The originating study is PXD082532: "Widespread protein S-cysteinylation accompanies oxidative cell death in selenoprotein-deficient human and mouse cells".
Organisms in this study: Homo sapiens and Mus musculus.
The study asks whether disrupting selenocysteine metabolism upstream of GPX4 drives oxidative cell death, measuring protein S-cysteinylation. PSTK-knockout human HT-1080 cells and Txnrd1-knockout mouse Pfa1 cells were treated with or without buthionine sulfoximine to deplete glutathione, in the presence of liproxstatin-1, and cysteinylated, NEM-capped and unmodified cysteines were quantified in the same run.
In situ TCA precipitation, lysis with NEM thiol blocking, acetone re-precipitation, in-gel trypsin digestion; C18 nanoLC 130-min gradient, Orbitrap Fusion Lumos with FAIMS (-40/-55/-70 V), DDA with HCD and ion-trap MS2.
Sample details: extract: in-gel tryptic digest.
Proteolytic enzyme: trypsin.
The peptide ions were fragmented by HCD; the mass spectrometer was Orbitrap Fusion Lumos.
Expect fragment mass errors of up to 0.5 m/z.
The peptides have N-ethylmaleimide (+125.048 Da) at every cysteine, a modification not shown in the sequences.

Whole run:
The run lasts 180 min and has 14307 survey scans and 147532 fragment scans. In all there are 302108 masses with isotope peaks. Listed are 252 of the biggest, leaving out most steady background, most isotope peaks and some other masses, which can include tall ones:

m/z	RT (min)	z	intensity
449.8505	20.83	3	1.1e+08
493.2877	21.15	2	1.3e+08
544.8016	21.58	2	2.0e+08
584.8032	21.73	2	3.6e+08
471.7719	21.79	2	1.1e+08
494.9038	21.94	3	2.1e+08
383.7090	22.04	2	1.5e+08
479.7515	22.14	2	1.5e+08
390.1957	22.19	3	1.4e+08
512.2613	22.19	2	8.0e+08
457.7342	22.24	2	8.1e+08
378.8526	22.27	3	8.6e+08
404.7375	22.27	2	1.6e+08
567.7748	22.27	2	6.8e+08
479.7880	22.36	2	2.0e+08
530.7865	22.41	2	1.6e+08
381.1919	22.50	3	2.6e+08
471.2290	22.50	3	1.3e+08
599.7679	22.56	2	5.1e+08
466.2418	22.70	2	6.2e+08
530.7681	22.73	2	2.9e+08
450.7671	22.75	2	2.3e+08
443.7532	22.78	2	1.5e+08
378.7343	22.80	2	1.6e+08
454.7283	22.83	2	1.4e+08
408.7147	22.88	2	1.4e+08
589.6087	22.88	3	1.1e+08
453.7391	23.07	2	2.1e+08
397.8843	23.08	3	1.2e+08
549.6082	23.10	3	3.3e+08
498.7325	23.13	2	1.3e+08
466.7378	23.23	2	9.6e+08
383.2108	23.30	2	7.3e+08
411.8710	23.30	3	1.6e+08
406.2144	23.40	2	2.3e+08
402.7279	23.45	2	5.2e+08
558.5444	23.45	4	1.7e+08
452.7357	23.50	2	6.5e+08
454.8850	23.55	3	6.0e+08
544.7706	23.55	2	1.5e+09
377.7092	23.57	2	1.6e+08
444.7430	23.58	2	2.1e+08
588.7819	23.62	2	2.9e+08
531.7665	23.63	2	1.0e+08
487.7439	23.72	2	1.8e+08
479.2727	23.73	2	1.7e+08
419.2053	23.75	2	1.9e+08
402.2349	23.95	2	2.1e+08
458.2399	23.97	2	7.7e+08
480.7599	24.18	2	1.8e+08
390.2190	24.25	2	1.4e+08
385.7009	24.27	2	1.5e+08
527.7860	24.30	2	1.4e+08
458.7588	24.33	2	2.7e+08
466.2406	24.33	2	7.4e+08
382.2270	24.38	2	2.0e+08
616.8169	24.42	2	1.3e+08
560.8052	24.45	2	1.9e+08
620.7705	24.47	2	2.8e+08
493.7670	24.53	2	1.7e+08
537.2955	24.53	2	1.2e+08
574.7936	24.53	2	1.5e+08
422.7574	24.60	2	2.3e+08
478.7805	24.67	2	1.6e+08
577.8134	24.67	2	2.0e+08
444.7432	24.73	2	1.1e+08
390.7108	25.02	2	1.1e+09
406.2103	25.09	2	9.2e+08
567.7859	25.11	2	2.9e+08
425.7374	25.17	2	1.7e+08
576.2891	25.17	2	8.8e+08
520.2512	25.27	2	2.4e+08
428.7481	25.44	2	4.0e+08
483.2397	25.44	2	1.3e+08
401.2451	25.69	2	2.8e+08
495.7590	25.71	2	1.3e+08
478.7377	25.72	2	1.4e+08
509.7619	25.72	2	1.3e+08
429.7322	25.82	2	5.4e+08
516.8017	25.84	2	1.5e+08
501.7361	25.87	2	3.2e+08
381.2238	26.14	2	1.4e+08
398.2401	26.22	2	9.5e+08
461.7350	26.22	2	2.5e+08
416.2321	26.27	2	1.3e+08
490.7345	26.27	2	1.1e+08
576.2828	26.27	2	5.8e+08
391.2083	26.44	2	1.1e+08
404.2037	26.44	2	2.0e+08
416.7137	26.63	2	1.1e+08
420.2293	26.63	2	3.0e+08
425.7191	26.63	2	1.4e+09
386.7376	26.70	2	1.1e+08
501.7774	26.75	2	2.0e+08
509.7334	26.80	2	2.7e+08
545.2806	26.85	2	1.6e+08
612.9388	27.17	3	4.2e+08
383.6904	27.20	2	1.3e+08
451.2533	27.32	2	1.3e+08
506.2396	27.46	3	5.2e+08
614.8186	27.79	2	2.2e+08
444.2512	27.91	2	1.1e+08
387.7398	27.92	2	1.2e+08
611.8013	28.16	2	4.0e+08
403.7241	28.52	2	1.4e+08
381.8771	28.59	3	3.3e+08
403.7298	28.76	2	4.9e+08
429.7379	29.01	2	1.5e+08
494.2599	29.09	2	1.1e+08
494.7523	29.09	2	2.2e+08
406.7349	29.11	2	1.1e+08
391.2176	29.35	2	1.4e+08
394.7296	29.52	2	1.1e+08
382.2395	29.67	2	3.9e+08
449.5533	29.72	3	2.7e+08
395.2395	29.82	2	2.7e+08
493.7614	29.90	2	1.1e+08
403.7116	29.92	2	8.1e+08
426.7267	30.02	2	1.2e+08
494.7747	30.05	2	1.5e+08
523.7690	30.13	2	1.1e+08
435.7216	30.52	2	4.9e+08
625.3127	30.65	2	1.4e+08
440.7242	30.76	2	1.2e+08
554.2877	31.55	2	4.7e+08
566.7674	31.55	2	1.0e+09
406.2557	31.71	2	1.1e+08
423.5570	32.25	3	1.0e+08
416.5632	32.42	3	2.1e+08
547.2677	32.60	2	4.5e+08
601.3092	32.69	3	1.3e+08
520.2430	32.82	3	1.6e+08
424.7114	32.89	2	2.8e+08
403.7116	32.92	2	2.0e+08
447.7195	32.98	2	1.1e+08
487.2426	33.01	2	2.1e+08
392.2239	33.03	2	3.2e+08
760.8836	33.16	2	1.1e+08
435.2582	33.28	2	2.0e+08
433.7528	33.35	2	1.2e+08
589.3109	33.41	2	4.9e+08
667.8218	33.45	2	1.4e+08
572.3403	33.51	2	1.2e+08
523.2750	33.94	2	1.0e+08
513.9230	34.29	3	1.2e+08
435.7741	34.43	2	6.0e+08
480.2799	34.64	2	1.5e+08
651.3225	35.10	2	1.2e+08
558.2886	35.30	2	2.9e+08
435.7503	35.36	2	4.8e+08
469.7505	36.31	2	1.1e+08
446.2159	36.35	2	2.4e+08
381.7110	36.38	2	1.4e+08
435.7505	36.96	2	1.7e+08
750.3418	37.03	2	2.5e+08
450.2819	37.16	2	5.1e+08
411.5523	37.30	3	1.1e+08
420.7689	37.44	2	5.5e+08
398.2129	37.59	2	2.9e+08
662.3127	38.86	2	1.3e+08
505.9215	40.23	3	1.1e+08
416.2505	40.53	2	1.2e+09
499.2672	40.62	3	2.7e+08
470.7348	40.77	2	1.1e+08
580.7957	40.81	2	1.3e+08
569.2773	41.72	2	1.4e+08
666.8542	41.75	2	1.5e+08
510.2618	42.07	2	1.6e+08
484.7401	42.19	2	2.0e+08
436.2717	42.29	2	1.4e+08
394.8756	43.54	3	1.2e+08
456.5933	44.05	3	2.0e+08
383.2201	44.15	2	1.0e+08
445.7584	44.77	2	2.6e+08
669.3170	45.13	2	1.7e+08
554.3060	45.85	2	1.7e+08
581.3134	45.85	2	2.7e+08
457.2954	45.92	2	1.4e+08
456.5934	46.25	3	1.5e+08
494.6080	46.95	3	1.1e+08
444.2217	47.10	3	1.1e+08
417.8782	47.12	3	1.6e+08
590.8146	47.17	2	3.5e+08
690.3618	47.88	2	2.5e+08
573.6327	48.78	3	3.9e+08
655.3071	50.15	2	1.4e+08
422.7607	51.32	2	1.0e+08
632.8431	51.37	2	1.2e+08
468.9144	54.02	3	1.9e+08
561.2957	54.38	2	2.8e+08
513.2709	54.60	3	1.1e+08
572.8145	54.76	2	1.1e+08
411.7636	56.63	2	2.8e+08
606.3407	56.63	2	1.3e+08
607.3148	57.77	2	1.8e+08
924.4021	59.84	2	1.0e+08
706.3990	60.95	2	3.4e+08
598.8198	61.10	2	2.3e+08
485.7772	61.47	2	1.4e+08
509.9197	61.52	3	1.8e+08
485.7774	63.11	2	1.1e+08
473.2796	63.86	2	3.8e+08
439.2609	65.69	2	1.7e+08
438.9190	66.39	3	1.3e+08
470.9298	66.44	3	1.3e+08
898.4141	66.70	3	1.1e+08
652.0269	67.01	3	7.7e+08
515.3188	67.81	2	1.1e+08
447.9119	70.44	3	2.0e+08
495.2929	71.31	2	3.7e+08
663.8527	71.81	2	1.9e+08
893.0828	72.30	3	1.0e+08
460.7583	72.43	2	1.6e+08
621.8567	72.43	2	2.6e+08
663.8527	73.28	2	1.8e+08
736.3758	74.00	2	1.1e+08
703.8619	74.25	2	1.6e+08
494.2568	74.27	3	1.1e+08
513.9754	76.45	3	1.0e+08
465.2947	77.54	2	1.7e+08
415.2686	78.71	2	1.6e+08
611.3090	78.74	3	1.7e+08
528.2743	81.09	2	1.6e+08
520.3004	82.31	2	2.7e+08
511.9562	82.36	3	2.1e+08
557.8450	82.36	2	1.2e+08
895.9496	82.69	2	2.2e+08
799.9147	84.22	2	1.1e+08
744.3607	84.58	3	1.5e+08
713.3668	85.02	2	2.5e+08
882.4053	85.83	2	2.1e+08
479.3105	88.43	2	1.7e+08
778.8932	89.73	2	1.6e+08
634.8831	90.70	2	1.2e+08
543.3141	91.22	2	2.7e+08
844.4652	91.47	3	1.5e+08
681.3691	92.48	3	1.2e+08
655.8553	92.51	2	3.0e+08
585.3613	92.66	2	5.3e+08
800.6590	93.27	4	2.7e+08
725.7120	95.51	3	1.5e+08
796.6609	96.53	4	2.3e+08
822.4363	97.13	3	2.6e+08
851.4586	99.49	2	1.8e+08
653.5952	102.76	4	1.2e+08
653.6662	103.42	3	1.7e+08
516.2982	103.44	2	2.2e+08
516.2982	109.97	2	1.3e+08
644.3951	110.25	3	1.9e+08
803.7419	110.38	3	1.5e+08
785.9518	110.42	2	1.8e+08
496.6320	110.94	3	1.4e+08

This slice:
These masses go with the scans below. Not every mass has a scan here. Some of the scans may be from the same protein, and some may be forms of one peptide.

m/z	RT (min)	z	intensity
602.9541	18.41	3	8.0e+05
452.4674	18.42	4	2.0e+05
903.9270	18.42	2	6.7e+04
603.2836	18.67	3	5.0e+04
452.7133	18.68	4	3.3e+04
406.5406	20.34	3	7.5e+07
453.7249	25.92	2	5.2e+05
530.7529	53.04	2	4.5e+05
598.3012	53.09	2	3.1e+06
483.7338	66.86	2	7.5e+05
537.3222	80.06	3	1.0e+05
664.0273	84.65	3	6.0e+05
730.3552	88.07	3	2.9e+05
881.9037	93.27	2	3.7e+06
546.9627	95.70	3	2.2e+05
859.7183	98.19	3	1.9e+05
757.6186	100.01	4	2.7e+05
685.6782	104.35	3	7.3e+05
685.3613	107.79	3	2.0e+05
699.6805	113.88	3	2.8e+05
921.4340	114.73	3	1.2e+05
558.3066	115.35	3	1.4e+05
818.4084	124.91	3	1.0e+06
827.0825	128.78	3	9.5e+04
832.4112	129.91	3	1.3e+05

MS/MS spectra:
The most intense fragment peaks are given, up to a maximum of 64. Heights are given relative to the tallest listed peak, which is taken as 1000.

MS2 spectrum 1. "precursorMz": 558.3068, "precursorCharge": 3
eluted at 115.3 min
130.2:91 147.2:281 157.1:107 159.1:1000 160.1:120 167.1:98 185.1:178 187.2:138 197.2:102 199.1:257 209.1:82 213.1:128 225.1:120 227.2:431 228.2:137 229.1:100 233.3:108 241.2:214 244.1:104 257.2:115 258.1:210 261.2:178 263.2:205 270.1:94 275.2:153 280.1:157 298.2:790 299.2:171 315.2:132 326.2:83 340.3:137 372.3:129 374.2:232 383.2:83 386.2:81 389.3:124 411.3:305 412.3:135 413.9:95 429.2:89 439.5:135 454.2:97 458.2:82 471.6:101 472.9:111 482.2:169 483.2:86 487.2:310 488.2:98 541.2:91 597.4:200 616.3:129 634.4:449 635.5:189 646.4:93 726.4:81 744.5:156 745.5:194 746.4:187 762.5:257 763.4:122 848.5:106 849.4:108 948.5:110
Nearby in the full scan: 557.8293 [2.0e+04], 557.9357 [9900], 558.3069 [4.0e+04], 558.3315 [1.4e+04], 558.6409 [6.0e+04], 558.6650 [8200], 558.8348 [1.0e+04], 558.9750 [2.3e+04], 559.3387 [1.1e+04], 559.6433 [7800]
ID: [+42.0106]-LAALADQWQFLVQK (confidence 85%) / something else (confidence 15%)
Protein: Spectrin alpha chain, non-erythrocytic 1 (SPTAN1, Q13813, Homo sapiens)
Ions assigned: 147.2 is y1+, 275.2 is y2+, 374.2 is y3+, 487.2 is y4+, 634.4 is y5+, 762.5 is y6+, 948.5 is y7+, 227.2 is b2+, 298.2 is b3+, 411.3 is b4+, 597.4 is b6+, 257.2 is y2-H2O+, 258.1 is y2-NH3+, 744.5 is y6-H2O+, 745.5 is y6-NH3+, 199.1 is a2+, 159.1 is imm W, 488.2 is y4+ isotope, 635.5 is y5+ isotope, 763.4 is y6+ isotope

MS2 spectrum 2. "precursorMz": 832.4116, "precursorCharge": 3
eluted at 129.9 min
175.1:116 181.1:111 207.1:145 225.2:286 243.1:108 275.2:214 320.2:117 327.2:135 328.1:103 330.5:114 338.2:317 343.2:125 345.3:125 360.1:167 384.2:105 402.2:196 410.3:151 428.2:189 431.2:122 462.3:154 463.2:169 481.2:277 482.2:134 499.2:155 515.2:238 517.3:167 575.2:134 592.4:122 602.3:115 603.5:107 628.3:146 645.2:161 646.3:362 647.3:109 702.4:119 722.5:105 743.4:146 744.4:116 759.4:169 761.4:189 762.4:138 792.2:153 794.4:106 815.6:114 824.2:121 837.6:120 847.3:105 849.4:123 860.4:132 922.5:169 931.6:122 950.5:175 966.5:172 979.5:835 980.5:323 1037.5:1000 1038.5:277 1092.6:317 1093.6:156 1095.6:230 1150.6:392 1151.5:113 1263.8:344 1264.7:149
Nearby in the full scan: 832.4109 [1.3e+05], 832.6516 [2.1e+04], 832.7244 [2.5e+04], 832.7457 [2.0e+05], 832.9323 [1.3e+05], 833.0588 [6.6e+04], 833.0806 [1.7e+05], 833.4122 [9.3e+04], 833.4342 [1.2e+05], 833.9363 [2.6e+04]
ID: [+42.0106]-VGQTAFDVADEDILGYLEELQK (confidence 85%) / something else (confidence 15%)
Protein: Protein phosphatase 1 regulatory subunit 12A (PPP1R12A, O14974, Homo sapiens)
Ions assigned: 275.2 is y2+, 517.3 is y4+, 759.4 is y6+, 922.5 is y7+, 979.5 is y8+, 1092.6 is y9+, 327.2 is b3+, 428.2 is b4+, 499.2 is b5+, 761.4 is b7+, 860.4 is b8+, 931.6 is b9+, 702.4 is b13++, 181.1 is b2-H2O+, 410.3 is b4-H2O+, 481.2 is b5-H2O+, 743.4 is b7-H2O+, 628.3 is b6-H2O+ or y5-H2O+, 646.3 is y5+ or b6+, 980.5 is y8+ isotope, 1093.6 is y9+ isotope

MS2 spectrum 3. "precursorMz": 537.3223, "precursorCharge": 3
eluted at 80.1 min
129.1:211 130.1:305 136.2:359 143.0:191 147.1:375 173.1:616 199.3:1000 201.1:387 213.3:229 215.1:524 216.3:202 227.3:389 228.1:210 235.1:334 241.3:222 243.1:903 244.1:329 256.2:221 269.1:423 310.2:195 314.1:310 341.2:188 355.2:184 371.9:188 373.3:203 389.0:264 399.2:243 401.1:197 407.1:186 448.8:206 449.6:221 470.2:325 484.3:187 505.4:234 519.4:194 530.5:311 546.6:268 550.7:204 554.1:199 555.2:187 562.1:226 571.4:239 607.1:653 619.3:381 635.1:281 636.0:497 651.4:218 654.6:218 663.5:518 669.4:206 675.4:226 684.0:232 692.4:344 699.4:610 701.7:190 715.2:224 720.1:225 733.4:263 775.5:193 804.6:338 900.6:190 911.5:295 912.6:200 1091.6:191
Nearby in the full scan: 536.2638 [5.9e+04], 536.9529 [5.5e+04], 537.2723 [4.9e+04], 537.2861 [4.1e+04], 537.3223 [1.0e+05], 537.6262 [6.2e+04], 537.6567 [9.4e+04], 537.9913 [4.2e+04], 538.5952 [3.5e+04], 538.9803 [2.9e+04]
ID: [+26.0157]-AEKVTEKVVVKPEK (confidence 85%) / something else (confidence 15%)
Protein: Protein PRRC2C (PRRC2C, Q9Y520, Homo sapiens)
Ions assigned: 147.1 is y1+, 373.3 is y3+, 699.4 is y6+, 692.4 is y12++, 227.3 is b2+, 355.2 is b3+, 407.1 is b7++, 911.5 is b8+, 619.3 is b11++, 129.1 is y1-H2O+, 484.3 is y4-NH3+, 1091.6 is b10-H2O+, 199.3 is a2+, 912.6 is b8+ isotope

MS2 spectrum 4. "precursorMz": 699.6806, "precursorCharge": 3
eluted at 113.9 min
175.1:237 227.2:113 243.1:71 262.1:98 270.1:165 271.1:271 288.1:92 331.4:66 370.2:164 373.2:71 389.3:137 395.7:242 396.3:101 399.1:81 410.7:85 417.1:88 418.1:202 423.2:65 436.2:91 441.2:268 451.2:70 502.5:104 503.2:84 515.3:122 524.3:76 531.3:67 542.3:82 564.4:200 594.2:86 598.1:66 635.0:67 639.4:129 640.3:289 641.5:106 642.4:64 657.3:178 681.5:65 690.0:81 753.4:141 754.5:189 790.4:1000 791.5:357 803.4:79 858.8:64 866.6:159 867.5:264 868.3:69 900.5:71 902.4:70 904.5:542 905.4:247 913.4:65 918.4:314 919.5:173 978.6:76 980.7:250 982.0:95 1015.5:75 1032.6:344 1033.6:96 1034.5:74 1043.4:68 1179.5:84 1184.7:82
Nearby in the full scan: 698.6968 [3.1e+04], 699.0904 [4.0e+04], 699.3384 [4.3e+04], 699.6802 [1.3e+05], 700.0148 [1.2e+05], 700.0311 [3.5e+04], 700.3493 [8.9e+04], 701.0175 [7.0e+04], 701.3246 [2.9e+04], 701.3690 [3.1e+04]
ID: [+42.0106]-LDVATDNFFQNPELYIR (confidence 80%) / something else (confidence 20%)
Protein: DCN1-like protein 1 (DCUN1D1, Q96GG9, Homo sapiens), if the peptide is right
Ions assigned: 175.1 is y1+, 288.1 is y2+, 564.4 is y4+, 790.4 is y6+, 904.5 is y7+, 1032.6 is y8+, 1179.5 is y9+, 271.1 is b2+, 370.2 is b3+, 441.2 is b4+, 542.3 is b5+, 657.3 is b6+, 918.4 is b8+, 270.1 is y2-H2O+, 1015.5 is y8-NH3+, 423.2 is b4-H2O+, 753.4 is b7-H2O+, 900.5 is b8-H2O+, 243.1 is a2+, 791.5 is y6+ isotope, 919.5 is b8+ isotope, 1033.6 is y8+ isotope

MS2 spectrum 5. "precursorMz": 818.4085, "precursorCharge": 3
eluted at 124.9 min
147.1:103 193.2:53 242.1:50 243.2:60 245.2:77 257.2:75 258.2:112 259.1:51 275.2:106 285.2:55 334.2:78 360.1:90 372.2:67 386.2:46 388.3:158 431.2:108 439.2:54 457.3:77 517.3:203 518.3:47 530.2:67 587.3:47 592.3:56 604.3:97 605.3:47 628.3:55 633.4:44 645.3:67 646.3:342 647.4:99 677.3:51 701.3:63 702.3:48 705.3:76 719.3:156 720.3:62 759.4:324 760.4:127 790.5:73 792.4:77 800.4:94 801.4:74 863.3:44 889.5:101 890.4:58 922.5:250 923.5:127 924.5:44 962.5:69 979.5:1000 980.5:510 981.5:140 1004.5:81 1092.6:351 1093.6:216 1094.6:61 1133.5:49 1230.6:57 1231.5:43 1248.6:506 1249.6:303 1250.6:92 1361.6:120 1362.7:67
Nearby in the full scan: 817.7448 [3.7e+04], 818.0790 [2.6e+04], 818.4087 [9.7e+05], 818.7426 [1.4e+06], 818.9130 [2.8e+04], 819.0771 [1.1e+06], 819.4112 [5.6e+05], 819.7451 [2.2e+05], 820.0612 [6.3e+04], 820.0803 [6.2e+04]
Relative to scan 2, this peptide measures about 42.01 Da lighter. Recurring here: scan 2's y2+, y4+, y6+, y7+, y8+ and y9+. Shifted by that mass: scan 2's b3+ to 285.2, b4+ to 386.2, b5+ to 457.3, b7+ to 719.3, b9+ to 889.5.
ID: VGQTAFDVADEDILGYLEELQK (confidence 99%)
Protein: Protein phosphatase 1 regulatory subunit 12A (PPP1R12A, O14974, Homo sapiens)
Ions assigned: 147.1 is y1+, 275.2 is y2+, 388.3 is y3+, 517.3 is y4+, 646.3 is y5+, 759.4 is y6+, 922.5 is y7+, 979.5 is y8+, 1092.6 is y9+, 285.2 is b3+, 386.2 is b4+, 457.3 is b5+, 604.3 is b6+, 719.3 is b7+, 360.1 is b7++, 889.5 is b9+, 1004.5 is b10+, 1133.5 is b11+, 1248.6 is b12+, 1361.6 is b13+, 258.2 is y2-NH3+, 628.3 is y5-H2O+, 962.5 is y8-NH3+, 439.2 is b5-H2O+, 587.3 is b6-NH3+, 701.3 is b7-H2O+, 800.4 is b8-H2O+, 1230.6 is b12-H2O+, 790.5 is a8+, 518.3 is y4+ isotope, 605.3 is b6+ isotope, 647.4 is y5+ isotope, 720.3 is b7+ isotope, 760.4 is y6+ isotope, 890.4 is b9+ isotope, 923.5 is y7+ isotope, 980.5 is y8+ isotope, 1093.6 is y9+ isotope, 1249.6 is b12+ isotope, 1362.7 is b13+ isotope

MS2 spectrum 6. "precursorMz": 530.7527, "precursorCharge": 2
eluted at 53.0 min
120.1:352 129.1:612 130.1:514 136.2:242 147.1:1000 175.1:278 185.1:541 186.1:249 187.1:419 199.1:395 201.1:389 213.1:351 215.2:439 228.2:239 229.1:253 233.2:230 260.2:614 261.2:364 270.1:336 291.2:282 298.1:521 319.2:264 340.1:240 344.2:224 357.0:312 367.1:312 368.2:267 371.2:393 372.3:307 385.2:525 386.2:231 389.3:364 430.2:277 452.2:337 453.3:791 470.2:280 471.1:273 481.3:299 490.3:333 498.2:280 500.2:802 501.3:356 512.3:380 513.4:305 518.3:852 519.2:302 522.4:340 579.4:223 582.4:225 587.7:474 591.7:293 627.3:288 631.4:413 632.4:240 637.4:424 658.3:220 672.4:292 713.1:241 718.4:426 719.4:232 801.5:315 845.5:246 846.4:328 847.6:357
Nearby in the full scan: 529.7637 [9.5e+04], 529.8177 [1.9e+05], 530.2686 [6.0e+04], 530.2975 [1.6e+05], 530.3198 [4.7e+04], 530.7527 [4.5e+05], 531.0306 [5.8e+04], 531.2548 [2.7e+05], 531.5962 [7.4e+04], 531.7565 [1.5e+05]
ID: CNSLEEIK (confidence 98%)
Protein: Spectrin alpha chain, non-erythrocytic 1 (SPTAN1, Q13813, Homo sapiens)
Ions assigned: 147.1 is y1+, 260.2 is y2+, 389.3 is y3+, 518.3 is y4+, 631.4 is y5+, 718.4 is y6+, 430.2 is b3+, 672.4 is b5+, 129.1 is y1-H2O+, 201.1 is a1+, 519.2 is y4+ isotope, 719.4 is y6+ isotope

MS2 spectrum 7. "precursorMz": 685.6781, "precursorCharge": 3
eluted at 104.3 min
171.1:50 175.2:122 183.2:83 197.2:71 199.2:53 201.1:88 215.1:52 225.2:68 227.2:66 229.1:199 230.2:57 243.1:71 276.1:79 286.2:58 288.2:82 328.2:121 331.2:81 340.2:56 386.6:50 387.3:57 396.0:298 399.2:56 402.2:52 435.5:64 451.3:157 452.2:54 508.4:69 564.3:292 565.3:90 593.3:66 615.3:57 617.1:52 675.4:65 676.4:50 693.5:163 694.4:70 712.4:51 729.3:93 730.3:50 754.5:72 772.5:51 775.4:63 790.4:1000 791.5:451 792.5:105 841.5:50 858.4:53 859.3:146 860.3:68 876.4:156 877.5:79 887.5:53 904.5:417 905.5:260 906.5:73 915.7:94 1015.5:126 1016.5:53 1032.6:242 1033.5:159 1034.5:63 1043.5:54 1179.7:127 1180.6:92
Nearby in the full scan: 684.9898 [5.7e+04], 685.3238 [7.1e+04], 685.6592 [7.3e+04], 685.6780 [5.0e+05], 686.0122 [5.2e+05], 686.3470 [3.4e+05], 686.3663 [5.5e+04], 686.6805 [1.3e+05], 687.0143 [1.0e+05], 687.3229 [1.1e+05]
ID: LDVATDNFFQNPELYIR (confidence 99%)
Protein: DCN1-like protein 1 (DCUN1D1, Q96GG9, Homo sapiens)
Ions assigned: 175.2 is y1+, 288.2 is y2+, 451.3 is y3+, 564.3 is y4+, 693.5 is y5+, 790.4 is y6+, 396.0 is y6++, 904.5 is y7+, 1032.6 is y8+, 1179.7 is y9+, 229.1 is b2+, 328.2 is b3+, 399.2 is b4+, 615.3 is b6+, 729.3 is b7+, 876.4 is b8+, 675.4 is y5-H2O+, 772.5 is y6-H2O+, 887.5 is y7-NH3+, 1015.5 is y8-NH3+, 858.4 is b8-H2O+, 201.1 is a2+, 452.2 is y3+ isotope, 565.3 is y4+ isotope, 694.4 is y5+ isotope, 730.3 is b7+ isotope, 791.5 is y6+ isotope, 877.5 is b8+ isotope, 905.5 is y7+ isotope, 1016.5 is y8-NH3+ isotope, 1033.5 is y8+ isotope, 1180.6 is y9+ isotope

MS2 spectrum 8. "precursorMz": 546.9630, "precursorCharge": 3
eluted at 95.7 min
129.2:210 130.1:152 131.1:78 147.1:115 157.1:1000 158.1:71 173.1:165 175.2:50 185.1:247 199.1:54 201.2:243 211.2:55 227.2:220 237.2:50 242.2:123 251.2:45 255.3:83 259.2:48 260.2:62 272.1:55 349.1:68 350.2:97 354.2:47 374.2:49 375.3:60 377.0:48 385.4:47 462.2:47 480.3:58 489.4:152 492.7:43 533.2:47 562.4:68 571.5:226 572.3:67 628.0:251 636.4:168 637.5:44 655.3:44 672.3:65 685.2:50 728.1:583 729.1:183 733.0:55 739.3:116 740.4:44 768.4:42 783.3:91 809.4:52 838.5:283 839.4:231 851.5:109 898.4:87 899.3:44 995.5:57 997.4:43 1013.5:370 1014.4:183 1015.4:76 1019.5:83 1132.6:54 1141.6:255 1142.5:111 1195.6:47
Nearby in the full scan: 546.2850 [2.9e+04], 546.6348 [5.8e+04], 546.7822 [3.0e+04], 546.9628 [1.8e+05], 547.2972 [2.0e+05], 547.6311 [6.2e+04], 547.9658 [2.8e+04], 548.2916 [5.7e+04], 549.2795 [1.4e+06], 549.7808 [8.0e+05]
ID: ALSLIKDDFFDNIK (confidence 99%)
Protein: snRNA-activating protein complex subunit 1 (SNAPC1, Q16533, Homo sapiens)
Ions assigned: 147.1 is y1+, 260.2 is y2+, 374.2 is y3+, 489.4 is y4+, 636.4 is y5+, 783.3 is y6+, 898.4 is y7+, 1013.5 is y8+, 1141.6 is y9+, 571.5 is y9++, 628.0 is y10++, 728.1 is y12++, 185.1 is b2+, 272.1 is b3+, 385.4 is b4+, 129.2 is y1-H2O+, 242.2 is y2-H2O+, 995.5 is y8-H2O+, 838.5 is b8-H2O+, 1132.6 is b10-H2O+, 157.1 is a2+, 637.5 is y5+ isotope, 899.3 is y7+ isotope, 1014.4 is y8+ isotope, 1142.5 is y9+ isotope

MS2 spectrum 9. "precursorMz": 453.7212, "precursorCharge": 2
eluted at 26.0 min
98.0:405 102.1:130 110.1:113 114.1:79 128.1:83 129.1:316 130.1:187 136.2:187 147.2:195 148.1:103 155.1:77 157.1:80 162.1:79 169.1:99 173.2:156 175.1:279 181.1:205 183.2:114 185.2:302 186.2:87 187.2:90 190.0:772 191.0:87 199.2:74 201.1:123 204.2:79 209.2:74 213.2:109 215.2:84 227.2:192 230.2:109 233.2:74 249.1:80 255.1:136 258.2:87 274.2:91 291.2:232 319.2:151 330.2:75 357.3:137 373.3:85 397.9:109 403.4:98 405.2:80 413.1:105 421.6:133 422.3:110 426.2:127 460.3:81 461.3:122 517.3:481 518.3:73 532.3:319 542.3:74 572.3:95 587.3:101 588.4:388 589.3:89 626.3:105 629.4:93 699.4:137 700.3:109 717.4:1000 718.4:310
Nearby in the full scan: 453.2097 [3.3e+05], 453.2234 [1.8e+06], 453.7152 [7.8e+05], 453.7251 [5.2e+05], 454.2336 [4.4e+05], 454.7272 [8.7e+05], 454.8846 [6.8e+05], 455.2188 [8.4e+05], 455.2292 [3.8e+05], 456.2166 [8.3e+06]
ID: [+42.0106]-M[+15.9949]EAGSVVR (confidence 99%)
Protein: Dynamin-binding protein (DNMBP, Q6XZF7, Homo sapiens)
Ions assigned: 175.1 is y1+, 274.2 is y2+, 373.3 is y3+, 460.3 is y4+, 517.3 is y5+, 588.4 is y6+, 717.4 is y7+, 190.0 is b1+, 319.2 is b2+, 157.1 is y1-H2O+, 699.4 is y7-H2O+, 162.1 is a1+, 291.2 is a2+, 518.3 is y5+ isotope, 589.3 is y6+ isotope, 718.4 is y7+ isotope

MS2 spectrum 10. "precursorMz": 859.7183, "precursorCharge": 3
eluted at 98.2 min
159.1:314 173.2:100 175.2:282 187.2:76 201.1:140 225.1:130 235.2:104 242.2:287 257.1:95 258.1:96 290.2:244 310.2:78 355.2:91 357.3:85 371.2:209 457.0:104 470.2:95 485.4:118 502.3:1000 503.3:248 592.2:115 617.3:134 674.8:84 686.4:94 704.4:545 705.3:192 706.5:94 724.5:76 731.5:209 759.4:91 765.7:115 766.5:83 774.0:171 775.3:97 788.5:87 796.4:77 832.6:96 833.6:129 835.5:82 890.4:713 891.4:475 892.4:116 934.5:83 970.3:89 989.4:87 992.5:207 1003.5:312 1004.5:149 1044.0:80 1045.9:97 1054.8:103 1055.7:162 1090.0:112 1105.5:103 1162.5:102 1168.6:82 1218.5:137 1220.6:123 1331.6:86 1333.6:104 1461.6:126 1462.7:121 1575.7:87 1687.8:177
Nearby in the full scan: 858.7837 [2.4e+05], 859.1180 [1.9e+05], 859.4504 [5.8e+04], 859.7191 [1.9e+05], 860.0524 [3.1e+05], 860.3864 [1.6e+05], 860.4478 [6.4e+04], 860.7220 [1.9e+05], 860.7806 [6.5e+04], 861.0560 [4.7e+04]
ID: LQEVPHEGPMCDLLWSDPDDR (confidence 99%)
Protein: Serine/threonine-protein phosphatase 2A catalytic subunit alpha isoform (PPP2CA, P67775, Homo sapiens) (or a close relative)
Ions assigned: 175.2 is y1+, 290.2 is y2+, 502.3 is y4+, 617.3 is y5+, 704.4 is y6+, 890.4 is y7+, 1003.5 is y8+, 1054.8 is y17++, 1168.6 is y19++, 242.2 is b2+, 371.2 is b3+, 470.2 is b4+, 833.6 is b7+, 1461.6 is b12+, 731.5 is b12++, 225.1 is b2-NH3+, 686.4 is b6-H2O+ or y6-H2O+, 835.5 is b14-H2O++ or y13-H2O++, 1687.8 is b14+ or y13+, 159.1 is imm W, 503.3 is y4+ isotope, 705.3 is y6+ isotope, 891.4 is y7+ isotope, 1004.5 is y8+ isotope, 1462.7 is b12+ isotope

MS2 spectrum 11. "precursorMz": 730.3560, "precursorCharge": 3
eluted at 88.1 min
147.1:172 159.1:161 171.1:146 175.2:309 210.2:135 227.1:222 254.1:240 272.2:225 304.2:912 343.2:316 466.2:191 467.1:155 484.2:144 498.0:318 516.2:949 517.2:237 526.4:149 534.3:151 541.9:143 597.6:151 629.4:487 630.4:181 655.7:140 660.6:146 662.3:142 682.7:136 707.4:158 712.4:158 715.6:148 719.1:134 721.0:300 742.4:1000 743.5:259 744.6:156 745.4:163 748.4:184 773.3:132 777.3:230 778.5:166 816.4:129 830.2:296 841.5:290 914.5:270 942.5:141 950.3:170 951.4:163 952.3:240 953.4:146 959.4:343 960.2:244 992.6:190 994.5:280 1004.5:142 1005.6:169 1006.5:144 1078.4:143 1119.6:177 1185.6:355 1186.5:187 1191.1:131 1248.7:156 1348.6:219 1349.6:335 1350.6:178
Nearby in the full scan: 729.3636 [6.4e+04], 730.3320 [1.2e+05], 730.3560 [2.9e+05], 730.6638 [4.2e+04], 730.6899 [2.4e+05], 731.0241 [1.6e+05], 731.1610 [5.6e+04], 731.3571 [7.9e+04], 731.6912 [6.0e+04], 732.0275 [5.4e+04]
ID: [+42.0106]-TQAVFNHTEDYVLLPDER (confidence 85%) / something else (confidence 15%)
Protein: Cleavage stimulation factor subunit 1 (CSTF1, Q05048, Homo sapiens)
Ions assigned: 175.2 is y1+, 304.2 is y2+, 210.2 is y3++, 516.2 is y4+, 629.4 is y5+, 742.4 is y6+, 841.5 is y7+, 1004.5 is y8+, 1119.6 is y9+, 1248.7 is y10+, 1349.6 is y11+, 959.4 is y16++, 682.7 is y17+++, 272.2 is b2+, 343.2 is b3+, 1185.6 is b10+, 1348.6 is b11+, 254.1 is b2-H2O+, 715.6 is b12-H2O++, 517.2 is y4+ isotope, 630.4 is y5+ isotope, 743.5 is y6+ isotope, 1186.5 is b10+ isotope, 1350.6 is y11+ isotope

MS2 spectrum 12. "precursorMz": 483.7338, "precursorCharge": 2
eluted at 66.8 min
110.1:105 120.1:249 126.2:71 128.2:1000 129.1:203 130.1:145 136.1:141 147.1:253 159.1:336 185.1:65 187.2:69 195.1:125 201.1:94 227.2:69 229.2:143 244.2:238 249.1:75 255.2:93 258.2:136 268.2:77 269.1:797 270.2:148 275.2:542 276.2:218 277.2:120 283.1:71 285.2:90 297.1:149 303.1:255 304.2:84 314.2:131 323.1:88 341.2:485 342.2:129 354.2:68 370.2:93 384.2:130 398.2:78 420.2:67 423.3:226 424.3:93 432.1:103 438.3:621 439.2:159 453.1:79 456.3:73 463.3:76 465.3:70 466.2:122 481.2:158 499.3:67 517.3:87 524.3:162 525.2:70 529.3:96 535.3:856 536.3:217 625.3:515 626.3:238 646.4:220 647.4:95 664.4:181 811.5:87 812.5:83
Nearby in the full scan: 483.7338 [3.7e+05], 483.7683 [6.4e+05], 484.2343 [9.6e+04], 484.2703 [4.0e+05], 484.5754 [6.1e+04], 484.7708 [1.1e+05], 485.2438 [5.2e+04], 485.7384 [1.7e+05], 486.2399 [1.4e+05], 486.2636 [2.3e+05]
ID: CITTFEK (confidence 90%)
Protein: Cleavage stimulation factor subunit 1 (CSTF1, Q05048, Homo sapiens)
Ions assigned: 147.1 is y1+, 276.2 is y2+, 423.3 is y3+, 524.3 is y4+, 625.3 is y5+, 342.2 is b2+, 258.2 is y2-H2O+, 201.1 is a1+, 314.2 is a2+, 120.1 is imm F, 525.2 is y4+ isotope, 626.3 is y5+ isotope

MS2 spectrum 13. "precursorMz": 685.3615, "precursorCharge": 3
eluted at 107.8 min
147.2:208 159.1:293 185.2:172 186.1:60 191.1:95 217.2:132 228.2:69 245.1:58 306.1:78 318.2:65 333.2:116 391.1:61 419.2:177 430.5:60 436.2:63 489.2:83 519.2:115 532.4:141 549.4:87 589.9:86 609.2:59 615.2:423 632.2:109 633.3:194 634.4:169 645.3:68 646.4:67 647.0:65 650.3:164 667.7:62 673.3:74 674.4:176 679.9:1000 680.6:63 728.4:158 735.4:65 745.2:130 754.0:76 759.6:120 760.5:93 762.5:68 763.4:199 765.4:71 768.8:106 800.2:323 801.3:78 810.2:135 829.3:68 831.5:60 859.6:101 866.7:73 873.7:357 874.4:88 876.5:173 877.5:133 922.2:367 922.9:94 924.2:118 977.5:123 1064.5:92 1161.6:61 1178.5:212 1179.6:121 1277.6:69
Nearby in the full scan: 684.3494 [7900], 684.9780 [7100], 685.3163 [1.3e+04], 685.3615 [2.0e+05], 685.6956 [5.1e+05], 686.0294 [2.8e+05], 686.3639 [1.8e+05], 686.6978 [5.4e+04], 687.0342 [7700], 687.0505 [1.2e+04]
ID: KGDILTLLNSTNKDWWK + a sodium ion in place of a proton (+21.982 Da) (site open) (confidence 90%)
Protein: Spectrin alpha chain, non-erythrocytic 1 (SPTAN1, Q13813, Homo sapiens)
Ions assigned: 147.2 is y1+, 333.2 is y2+, 519.2 is y3+, 634.4 is y4+, 762.5 is y5+, 977.5 is y7+, 489.2 is y7++, 1064.5 is y8+, 1178.5 is y9+, 810.2 is y13++, 866.7 is y14++, 186.1 is b2+, 436.2 is b4+, 549.4 is b5+, 650.3 is b6+, 763.4 is b7+, 647.0 is b12++, 768.8 is b14++, 306.1 is b3-NH3+, 419.2 is b4-NH3+, 633.3 is b6-NH3+, 759.6 is b14-H2O++, 735.4 is a7+, 589.9 is y9++ or b11++, 876.5 is b8+ or y6+, 159.1 is imm W, 1179.6 is y9+ isotope

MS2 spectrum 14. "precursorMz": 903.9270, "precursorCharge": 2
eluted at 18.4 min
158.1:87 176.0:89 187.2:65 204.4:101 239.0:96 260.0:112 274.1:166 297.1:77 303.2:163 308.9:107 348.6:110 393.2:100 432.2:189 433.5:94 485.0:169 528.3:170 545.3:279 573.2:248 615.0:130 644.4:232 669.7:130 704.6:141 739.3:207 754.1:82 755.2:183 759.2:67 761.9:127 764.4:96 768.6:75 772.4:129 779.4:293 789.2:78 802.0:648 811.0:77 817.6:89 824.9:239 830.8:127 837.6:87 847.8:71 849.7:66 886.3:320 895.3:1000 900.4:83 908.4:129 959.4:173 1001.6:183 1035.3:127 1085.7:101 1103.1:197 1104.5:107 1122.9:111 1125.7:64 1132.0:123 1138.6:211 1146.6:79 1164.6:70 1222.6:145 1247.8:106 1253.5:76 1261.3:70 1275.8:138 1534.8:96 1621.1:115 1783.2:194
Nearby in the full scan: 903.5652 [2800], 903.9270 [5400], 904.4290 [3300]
ID: SVSHGSNHTQKPDEQR (confidence 99%)
Protein: Protein PRRC2C (PRRC2C, Q9Y520, Homo sapiens)
Ions assigned: 303.2 is y2+, 432.2 is y3+, 644.4 is y5+, 772.4 is y6+, 900.4 is y7+, 1001.6 is y8+, 1138.6 is y9+, 811.0 is y14++, 187.2 is b2+, 274.1 is b3+, 1035.3 is b10+, 158.1 is y1-NH3+, 802.0 is y14-H2O++, 393.2 is b4-H2O+, 789.2 is b8-NH3+, 1146.6 is b11-NH3+, 895.3 is prec-H2O++

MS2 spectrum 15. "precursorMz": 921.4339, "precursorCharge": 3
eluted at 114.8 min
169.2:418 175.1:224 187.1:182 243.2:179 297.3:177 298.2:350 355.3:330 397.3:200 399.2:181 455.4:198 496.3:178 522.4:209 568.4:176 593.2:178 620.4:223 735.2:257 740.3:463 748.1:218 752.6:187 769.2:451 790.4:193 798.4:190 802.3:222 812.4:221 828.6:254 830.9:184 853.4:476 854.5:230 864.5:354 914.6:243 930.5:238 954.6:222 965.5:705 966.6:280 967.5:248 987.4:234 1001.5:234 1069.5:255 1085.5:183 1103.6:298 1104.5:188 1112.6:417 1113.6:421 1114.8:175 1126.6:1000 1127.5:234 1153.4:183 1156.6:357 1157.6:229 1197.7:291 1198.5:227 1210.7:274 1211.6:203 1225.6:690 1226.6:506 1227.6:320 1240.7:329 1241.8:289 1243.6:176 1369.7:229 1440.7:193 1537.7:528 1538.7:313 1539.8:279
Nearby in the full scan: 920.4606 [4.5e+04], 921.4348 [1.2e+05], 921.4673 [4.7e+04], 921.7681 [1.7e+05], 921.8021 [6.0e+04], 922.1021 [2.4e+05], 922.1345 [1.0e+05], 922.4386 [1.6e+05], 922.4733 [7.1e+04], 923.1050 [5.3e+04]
ID: CLHNFLTDGVPAEGAFTEDFQGLR (confidence 99%)
Protein: Gasdermin-D (GSDMD, P57764, Homo sapiens)
Ions assigned: 175.1 is y1+, 620.4 is y5+, 864.5 is y7+, 965.5 is y8+, 1112.6 is y9+, 1240.7 is y11+, 1369.7 is y12+, 1440.7 is y13+, 1537.7 is y14+, 769.2 is y14++, 1085.5 is y20++, 593.2 is b4+, 297.3 is b4++, 740.3 is b5+, 853.4 is b6+, 1069.5 is b8+, 1126.6 is b9+, 1225.6 is b10+, 790.4 is b14++, 455.4 is y4-H2O+, 854.5 is b6+ isotope, 966.6 is y8+ isotope, 1127.5 is b9+ isotope, 1226.6 is b10+ isotope, 1241.8 is y11+ isotope, 1538.7 is y14+ isotope

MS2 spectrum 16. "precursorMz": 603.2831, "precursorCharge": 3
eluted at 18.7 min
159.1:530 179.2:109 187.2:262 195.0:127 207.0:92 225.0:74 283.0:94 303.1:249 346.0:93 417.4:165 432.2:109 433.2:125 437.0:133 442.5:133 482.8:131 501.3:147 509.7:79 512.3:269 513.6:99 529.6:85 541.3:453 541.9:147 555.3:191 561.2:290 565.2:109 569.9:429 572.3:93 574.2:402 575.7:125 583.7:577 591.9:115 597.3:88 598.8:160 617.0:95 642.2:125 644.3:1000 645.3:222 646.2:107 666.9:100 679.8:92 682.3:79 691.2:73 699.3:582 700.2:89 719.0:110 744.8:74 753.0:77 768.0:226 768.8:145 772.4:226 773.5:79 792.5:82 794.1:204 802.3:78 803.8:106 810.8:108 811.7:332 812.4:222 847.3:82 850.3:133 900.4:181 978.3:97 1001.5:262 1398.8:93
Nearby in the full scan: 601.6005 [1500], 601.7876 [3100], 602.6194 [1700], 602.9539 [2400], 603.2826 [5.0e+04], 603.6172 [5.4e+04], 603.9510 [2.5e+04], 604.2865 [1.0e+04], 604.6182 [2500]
Compared with scan 14, the neutral mass is about 0.99 Da heavier. Recurring here: that scan's b2+, y2+, y3+, y5+, y6+, y7+ and y8+.
ID: SVSHGSN[+0.9840]HTQKPDEQR (confidence 95%)
Protein: Protein PRRC2C (PRRC2C, Q9Y520, Homo sapiens)
Ions assigned: 303.1 is y2+, 432.2 is y3+, 644.3 is y5+, 772.4 is y6+, 900.4 is y7+, 1001.5 is y8+, 501.3 is y8++, 569.9 is y9++, 699.3 is y12++, 768.0 is y13++, 512.3 is y13+++, 811.7 is y14++, 541.3 is y14+++, 187.2 is b2+, 555.3 is b6+, 802.3 is y14-H2O++, 509.7 is b10-H2O++, 679.8 is b13-H2O++, 159.1 is a2+, 597.3 is prec-H2O+++, 645.3 is y5+ isotope, 773.5 is y6+ isotope

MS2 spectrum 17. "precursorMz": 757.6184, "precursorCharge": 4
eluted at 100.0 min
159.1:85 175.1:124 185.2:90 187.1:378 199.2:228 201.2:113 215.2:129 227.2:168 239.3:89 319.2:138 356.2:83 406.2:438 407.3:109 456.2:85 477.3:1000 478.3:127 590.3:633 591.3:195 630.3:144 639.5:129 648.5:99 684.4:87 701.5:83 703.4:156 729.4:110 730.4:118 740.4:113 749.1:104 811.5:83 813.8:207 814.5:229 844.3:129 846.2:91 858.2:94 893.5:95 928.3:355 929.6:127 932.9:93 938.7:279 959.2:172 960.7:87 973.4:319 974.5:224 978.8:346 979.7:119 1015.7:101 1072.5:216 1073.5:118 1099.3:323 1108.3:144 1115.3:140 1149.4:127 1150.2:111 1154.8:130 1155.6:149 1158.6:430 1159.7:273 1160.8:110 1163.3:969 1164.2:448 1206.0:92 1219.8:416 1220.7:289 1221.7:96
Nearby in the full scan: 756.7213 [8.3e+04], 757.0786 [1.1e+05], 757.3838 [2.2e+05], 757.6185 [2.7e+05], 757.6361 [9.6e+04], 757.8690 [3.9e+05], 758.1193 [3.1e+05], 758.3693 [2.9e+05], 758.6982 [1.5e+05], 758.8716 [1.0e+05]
ID: TLYDHVDEVTCLAFHPTEQILASGSR (confidence 99%)
Protein: Cleavage stimulation factor subunit 1 (CSTF1, Q05048, Homo sapiens)
Ions assigned: 175.1 is y1+, 319.2 is y3+, 406.2 is y4+, 477.3 is y5+, 239.3 is y5++, 590.3 is y6+, 703.4 is y7+, 1158.6 is y11+, 648.5 is y12++, 928.3 is y16++, 978.8 is y17++, 215.2 is b2+, 630.3 is b5+, 729.4 is b6+, 844.3 is b7+, 973.4 is b8+, 1072.5 is b9+, 701.5 is b11++, 1099.3 is b18++, 1163.3 is b19++, 1219.8 is b20++, 1155.6 is b10-H2O+, 187.1 is a2+, 407.3 is y4+ isotope, 478.3 is y5+ isotope, 591.3 is y6+ isotope, 974.5 is b8+ isotope, 1073.5 is b9+ isotope, 1159.7 is y11+ isotope

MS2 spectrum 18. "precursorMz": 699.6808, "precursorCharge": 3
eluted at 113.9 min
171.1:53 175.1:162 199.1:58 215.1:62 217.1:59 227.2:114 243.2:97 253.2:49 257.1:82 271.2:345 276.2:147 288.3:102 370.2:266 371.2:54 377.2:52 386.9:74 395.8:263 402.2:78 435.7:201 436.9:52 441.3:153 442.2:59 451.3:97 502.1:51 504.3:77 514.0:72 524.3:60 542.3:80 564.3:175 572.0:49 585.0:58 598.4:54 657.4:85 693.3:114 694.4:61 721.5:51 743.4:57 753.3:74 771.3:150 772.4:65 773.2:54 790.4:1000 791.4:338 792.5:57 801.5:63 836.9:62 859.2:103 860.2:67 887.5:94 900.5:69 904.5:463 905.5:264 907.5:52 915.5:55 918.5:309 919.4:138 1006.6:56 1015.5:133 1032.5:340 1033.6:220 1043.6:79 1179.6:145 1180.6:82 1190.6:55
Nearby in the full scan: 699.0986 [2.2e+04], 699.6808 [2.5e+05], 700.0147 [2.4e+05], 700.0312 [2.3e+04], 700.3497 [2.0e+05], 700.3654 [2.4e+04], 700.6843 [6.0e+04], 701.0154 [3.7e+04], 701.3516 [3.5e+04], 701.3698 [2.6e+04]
Compared with scan 7, the neutral mass is about 42.01 Da heavier. Shared peaks include scan 7's y3+, y4+, y5+, y6+, y6++, y7+, y8+ and y9+. Shifted by that mass: scan 7's b2+ to 271.2, b3+ to 370.2, b4+ to 441.3, b6+ to 657.4, b7+ to 771.3.
ID: [+42.0106]-LDVATDNFFQNPELYIR (confidence 85%) / something else (confidence 15%)
Protein: DCN1-like protein 1 (DCUN1D1, Q96GG9, Homo sapiens)
Ions assigned: 175.1 is y1+, 288.3 is y2+, 451.3 is y3+, 564.3 is y4+, 693.3 is y5+, 790.4 is y6+, 395.8 is y6++, 904.5 is y7+, 1032.5 is y8+, 1179.6 is y9+, 271.2 is b2+, 370.2 is b3+, 441.3 is b4+, 542.3 is b5+, 657.4 is b6+, 771.3 is b7+, 918.5 is b8+, 887.5 is y7-NH3+, 1015.5 is y8-NH3+, 253.2 is b2-H2O+, 753.3 is b7-H2O+, 900.5 is b8-H2O+, 243.2 is a2+, 743.4 is a7+, 371.2 is b3+ isotope, 442.2 is b4+ isotope, 694.4 is y5+ isotope, 791.4 is y6+ isotope, 919.4 is b8+ isotope, 1033.6 is y8+ isotope, 1180.6 is y9+ isotope

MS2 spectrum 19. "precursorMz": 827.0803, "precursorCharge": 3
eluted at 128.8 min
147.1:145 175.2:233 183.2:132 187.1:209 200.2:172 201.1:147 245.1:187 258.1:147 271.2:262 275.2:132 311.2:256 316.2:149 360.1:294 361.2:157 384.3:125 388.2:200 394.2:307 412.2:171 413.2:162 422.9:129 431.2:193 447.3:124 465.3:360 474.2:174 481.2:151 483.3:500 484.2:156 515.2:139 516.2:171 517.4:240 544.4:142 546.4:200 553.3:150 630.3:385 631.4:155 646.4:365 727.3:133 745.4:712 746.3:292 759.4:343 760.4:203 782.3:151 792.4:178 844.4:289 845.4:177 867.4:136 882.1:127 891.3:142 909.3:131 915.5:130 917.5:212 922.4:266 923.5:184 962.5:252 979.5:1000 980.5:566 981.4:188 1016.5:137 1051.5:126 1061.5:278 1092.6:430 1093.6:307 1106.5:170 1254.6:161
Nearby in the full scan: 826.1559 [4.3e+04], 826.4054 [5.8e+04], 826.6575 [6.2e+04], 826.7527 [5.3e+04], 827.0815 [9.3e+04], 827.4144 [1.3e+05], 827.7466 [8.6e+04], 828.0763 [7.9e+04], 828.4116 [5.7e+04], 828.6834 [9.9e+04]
Against scan 5, the neutral mass is about 26.02 Da heavier. The peaks in common include that scan's y2+, y3+, y4+, y5+, y6+, y7+, y8+ and y9+. Shifted by that mass: that scan's b3+ to 311.2, b4+ to 412.2, b5+ to 483.3, b6+ to 630.3, b7+ to 745.4.
ID: [+26.0157]-VGQTAFDVADEDILGYLEELQK (confidence 90%)
Protein: Protein phosphatase 1 regulatory subunit 12A (PPP1R12A, O14974, Homo sapiens)
Ions assigned: 147.1 is y1+, 275.2 is y2+, 388.2 is y3+, 517.4 is y4+, 646.4 is y5+, 759.4 is y6+, 922.4 is y7+, 979.5 is y8+, 1092.6 is y9+, 183.2 is b2+, 311.2 is b3+, 412.2 is b4+, 483.3 is b5+, 630.3 is b6+, 745.4 is b7+, 844.4 is b8+, 915.5 is b9+, 917.5 is b17++, 962.5 is y8-NH3+, 394.2 is b4-H2O+, 465.3 is b5-H2O+, 727.3 is b7-H2O+, 484.2 is b5+ isotope, 631.4 is b6+ isotope, 746.3 is b7+ isotope, 760.4 is y6+ isotope, 845.4 is b8+ isotope, 923.5 is y7+ isotope, 980.5 is y8+ isotope, 1093.6 is y9+ isotope

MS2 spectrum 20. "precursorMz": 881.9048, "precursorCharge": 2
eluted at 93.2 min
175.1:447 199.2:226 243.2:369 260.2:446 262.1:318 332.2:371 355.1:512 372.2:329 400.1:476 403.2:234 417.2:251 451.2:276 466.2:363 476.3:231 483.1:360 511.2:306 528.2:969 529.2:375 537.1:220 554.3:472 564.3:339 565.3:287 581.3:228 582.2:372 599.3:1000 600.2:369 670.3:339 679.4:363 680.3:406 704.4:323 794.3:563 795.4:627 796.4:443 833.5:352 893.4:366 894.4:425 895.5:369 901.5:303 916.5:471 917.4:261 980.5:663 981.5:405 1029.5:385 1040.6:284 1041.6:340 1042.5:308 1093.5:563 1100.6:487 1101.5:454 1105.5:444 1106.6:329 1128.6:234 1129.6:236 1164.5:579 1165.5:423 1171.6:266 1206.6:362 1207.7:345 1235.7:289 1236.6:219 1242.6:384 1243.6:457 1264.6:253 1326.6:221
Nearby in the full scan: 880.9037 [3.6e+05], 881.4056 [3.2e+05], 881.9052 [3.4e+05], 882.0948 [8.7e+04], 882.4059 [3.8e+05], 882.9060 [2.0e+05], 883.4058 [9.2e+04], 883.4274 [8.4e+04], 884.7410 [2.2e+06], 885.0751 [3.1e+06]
ID: CGNQAAIM[+15.9949]ELDDTLK (confidence 99%)
Protein: Serine/threonine-protein phosphatase 2A catalytic subunit alpha isoform (PPP2CA, P67775, Homo sapiens) (or a close relative)
Ions assigned: 260.2 is y2+, 476.3 is y4+, 704.4 is y6+, 833.5 is y7+, 417.2 is y7++, 980.5 is y8+, 1093.5 is y9+, 1164.5 is y10+, 1235.7 is y11+, 400.1 is b3+, 528.2 is b4+, 599.3 is b5+, 670.3 is b6+, 511.2 is b4-NH3+, 581.3 is b5-H2O+, 582.2 is b5-NH3+, 372.2 is a3+, 529.2 is b4+ isotope, 600.2 is b5+ isotope, 981.5 is y8+ isotope, 1165.5 is y10+ isotope, 1236.6 is y11+ isotope

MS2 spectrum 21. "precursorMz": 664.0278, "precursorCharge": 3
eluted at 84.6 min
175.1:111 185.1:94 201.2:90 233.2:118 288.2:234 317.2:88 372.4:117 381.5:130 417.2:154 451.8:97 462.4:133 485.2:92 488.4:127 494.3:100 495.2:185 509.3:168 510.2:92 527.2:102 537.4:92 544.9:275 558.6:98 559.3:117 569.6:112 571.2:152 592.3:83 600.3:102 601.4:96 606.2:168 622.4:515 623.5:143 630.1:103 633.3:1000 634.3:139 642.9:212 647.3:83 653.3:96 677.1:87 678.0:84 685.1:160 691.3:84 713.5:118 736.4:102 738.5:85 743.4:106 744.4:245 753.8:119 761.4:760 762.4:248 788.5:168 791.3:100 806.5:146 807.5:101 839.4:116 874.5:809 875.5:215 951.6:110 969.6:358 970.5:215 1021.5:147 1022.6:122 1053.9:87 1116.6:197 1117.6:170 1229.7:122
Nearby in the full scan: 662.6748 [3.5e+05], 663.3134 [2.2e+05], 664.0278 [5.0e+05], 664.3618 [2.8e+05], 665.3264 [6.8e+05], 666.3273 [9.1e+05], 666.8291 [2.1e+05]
ID: KPLLGLPSYM[+15.9949]LQSEELR (confidence 99%)
Protein: Dynamin-binding protein (DNMBP, Q6XZF7, Homo sapiens)
Ions assigned: 175.1 is y1+, 288.2 is y2+, 417.2 is y3+, 633.3 is y5+, 317.2 is y5++, 761.4 is y6+, 874.5 is y7+, 1021.5 is y8+, 685.1 is y11++, 509.3 is b5+, 622.4 is b6+, 806.5 is b8+, 969.6 is b9+, 1116.6 is b10+, 1229.7 is b11+, 743.4 is y6-H2O+, 744.4 is y6-NH3+, 788.5 is b8-H2O+, 623.5 is b6+ isotope, 634.3 is y5+ isotope, 762.4 is y6+ isotope, 875.5 is y7+ isotope, 970.5 is b9+ isotope, 1022.6 is y8+ isotope, 1117.6 is b10+ isotope

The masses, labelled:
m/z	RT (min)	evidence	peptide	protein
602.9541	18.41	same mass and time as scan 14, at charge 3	SVSHGSNHTQKPDEQR	PRRC2C
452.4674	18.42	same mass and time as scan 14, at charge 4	SVSHGSNHTQKPDEQR	PRRC2C
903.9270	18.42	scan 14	SVSHGSNHTQKPDEQR	PRRC2C
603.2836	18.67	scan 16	SVSHGSN[+0.9840]HTQKPDEQR	PRRC2C
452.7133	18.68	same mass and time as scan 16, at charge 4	SVSHGSN[+0.9840]HTQKPDEQR	PRRC2C
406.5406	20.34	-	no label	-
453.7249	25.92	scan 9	[+42.0106]-M[+15.9949]EAGSVVR	DNMBP
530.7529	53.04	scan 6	CNSLEEIK	SPTAN1
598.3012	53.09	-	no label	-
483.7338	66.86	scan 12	CITTFEK	CSTF1
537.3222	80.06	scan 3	[+26.0157]-AEKVTEKVVVKPEK	PRRC2C
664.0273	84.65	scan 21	KPLLGLPSYM[+15.9949]LQSEELR	DNMBP
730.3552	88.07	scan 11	[+42.0106]-TQAVFNHTEDYVLLPDER	CSTF1
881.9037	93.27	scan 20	CGNQAAIM[+15.9949]ELDDTLK	PPP2CA (or a close relative)
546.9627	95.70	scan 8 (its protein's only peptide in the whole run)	ALSLIKDDFFDNIK	SNAPC1 (rests on one peptide)
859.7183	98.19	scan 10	LQEVPHEGPMCDLLWSDPDDR	PPP2CA (or a close relative)
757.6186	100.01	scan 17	TLYDHVDEVTCLAFHPTEQILASGSR	CSTF1
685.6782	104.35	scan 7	LDVATDNFFQNPELYIR	DCUN1D1
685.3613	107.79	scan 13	KGDILTLLNSTNKDWWK, carrying a sodium ion in place of a proton (+21.982 Da) at an undetermined site	SPTAN1
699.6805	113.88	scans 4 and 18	[+42.0106]-LDVATDNFFQNPELYIR	DCUN1D1
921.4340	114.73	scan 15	CLHNFLTDGVPAEGAFTEDFQGLR	GSDMD
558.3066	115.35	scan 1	[+42.0106]-LAALADQWQFLVQK	SPTAN1
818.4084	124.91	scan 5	VGQTAFDVADEDILGYLEELQK	PPP1R12A
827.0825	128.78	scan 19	[+26.0157]-VGQTAFDVADEDILGYLEELQK	PPP1R12A
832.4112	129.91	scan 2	[+42.0106]-VGQTAFDVADEDILGYLEELQK	PPP1R12A

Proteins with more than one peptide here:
- Scans 1, 6 and 13: 3 peptides of Spectrin alpha chain, non-erythrocytic 1 (SPTAN1, Q13813, Homo sapiens). These scans cover residues 990-1006, 1633-1646 and 2120-2127 of its 2472 residues.
- Scans 3, 14 and 16: 2 peptides of Protein PRRC2C (PRRC2C, Q9Y520, Homo sapiens). These scans cover residues 924-939 and 1039-1052 of its 2896 residues.
- Scans 9 and 21: 2 peptides of Dynamin-binding protein (DNMBP, Q6XZF7, Homo sapiens). These scans cover residues 1-8 and 1261-1277 of its 1577 residues.
- Scans 10 and 20: 2 peptides of Serine/threonine-protein phosphatase 2A catalytic subunit alpha isoform (PPP2CA, P67775, Homo sapiens). These scans cover residues 186-206 and 269-283 of its 309 residues. Each could also come from a close relative.
- Scans 11, 12 and 17: 3 peptides of Cleavage stimulation factor subunit 1 (CSTF1, Q05048, Homo sapiens). These scans cover residues 168-193, 296-302 and 357-374 of its 431 residues.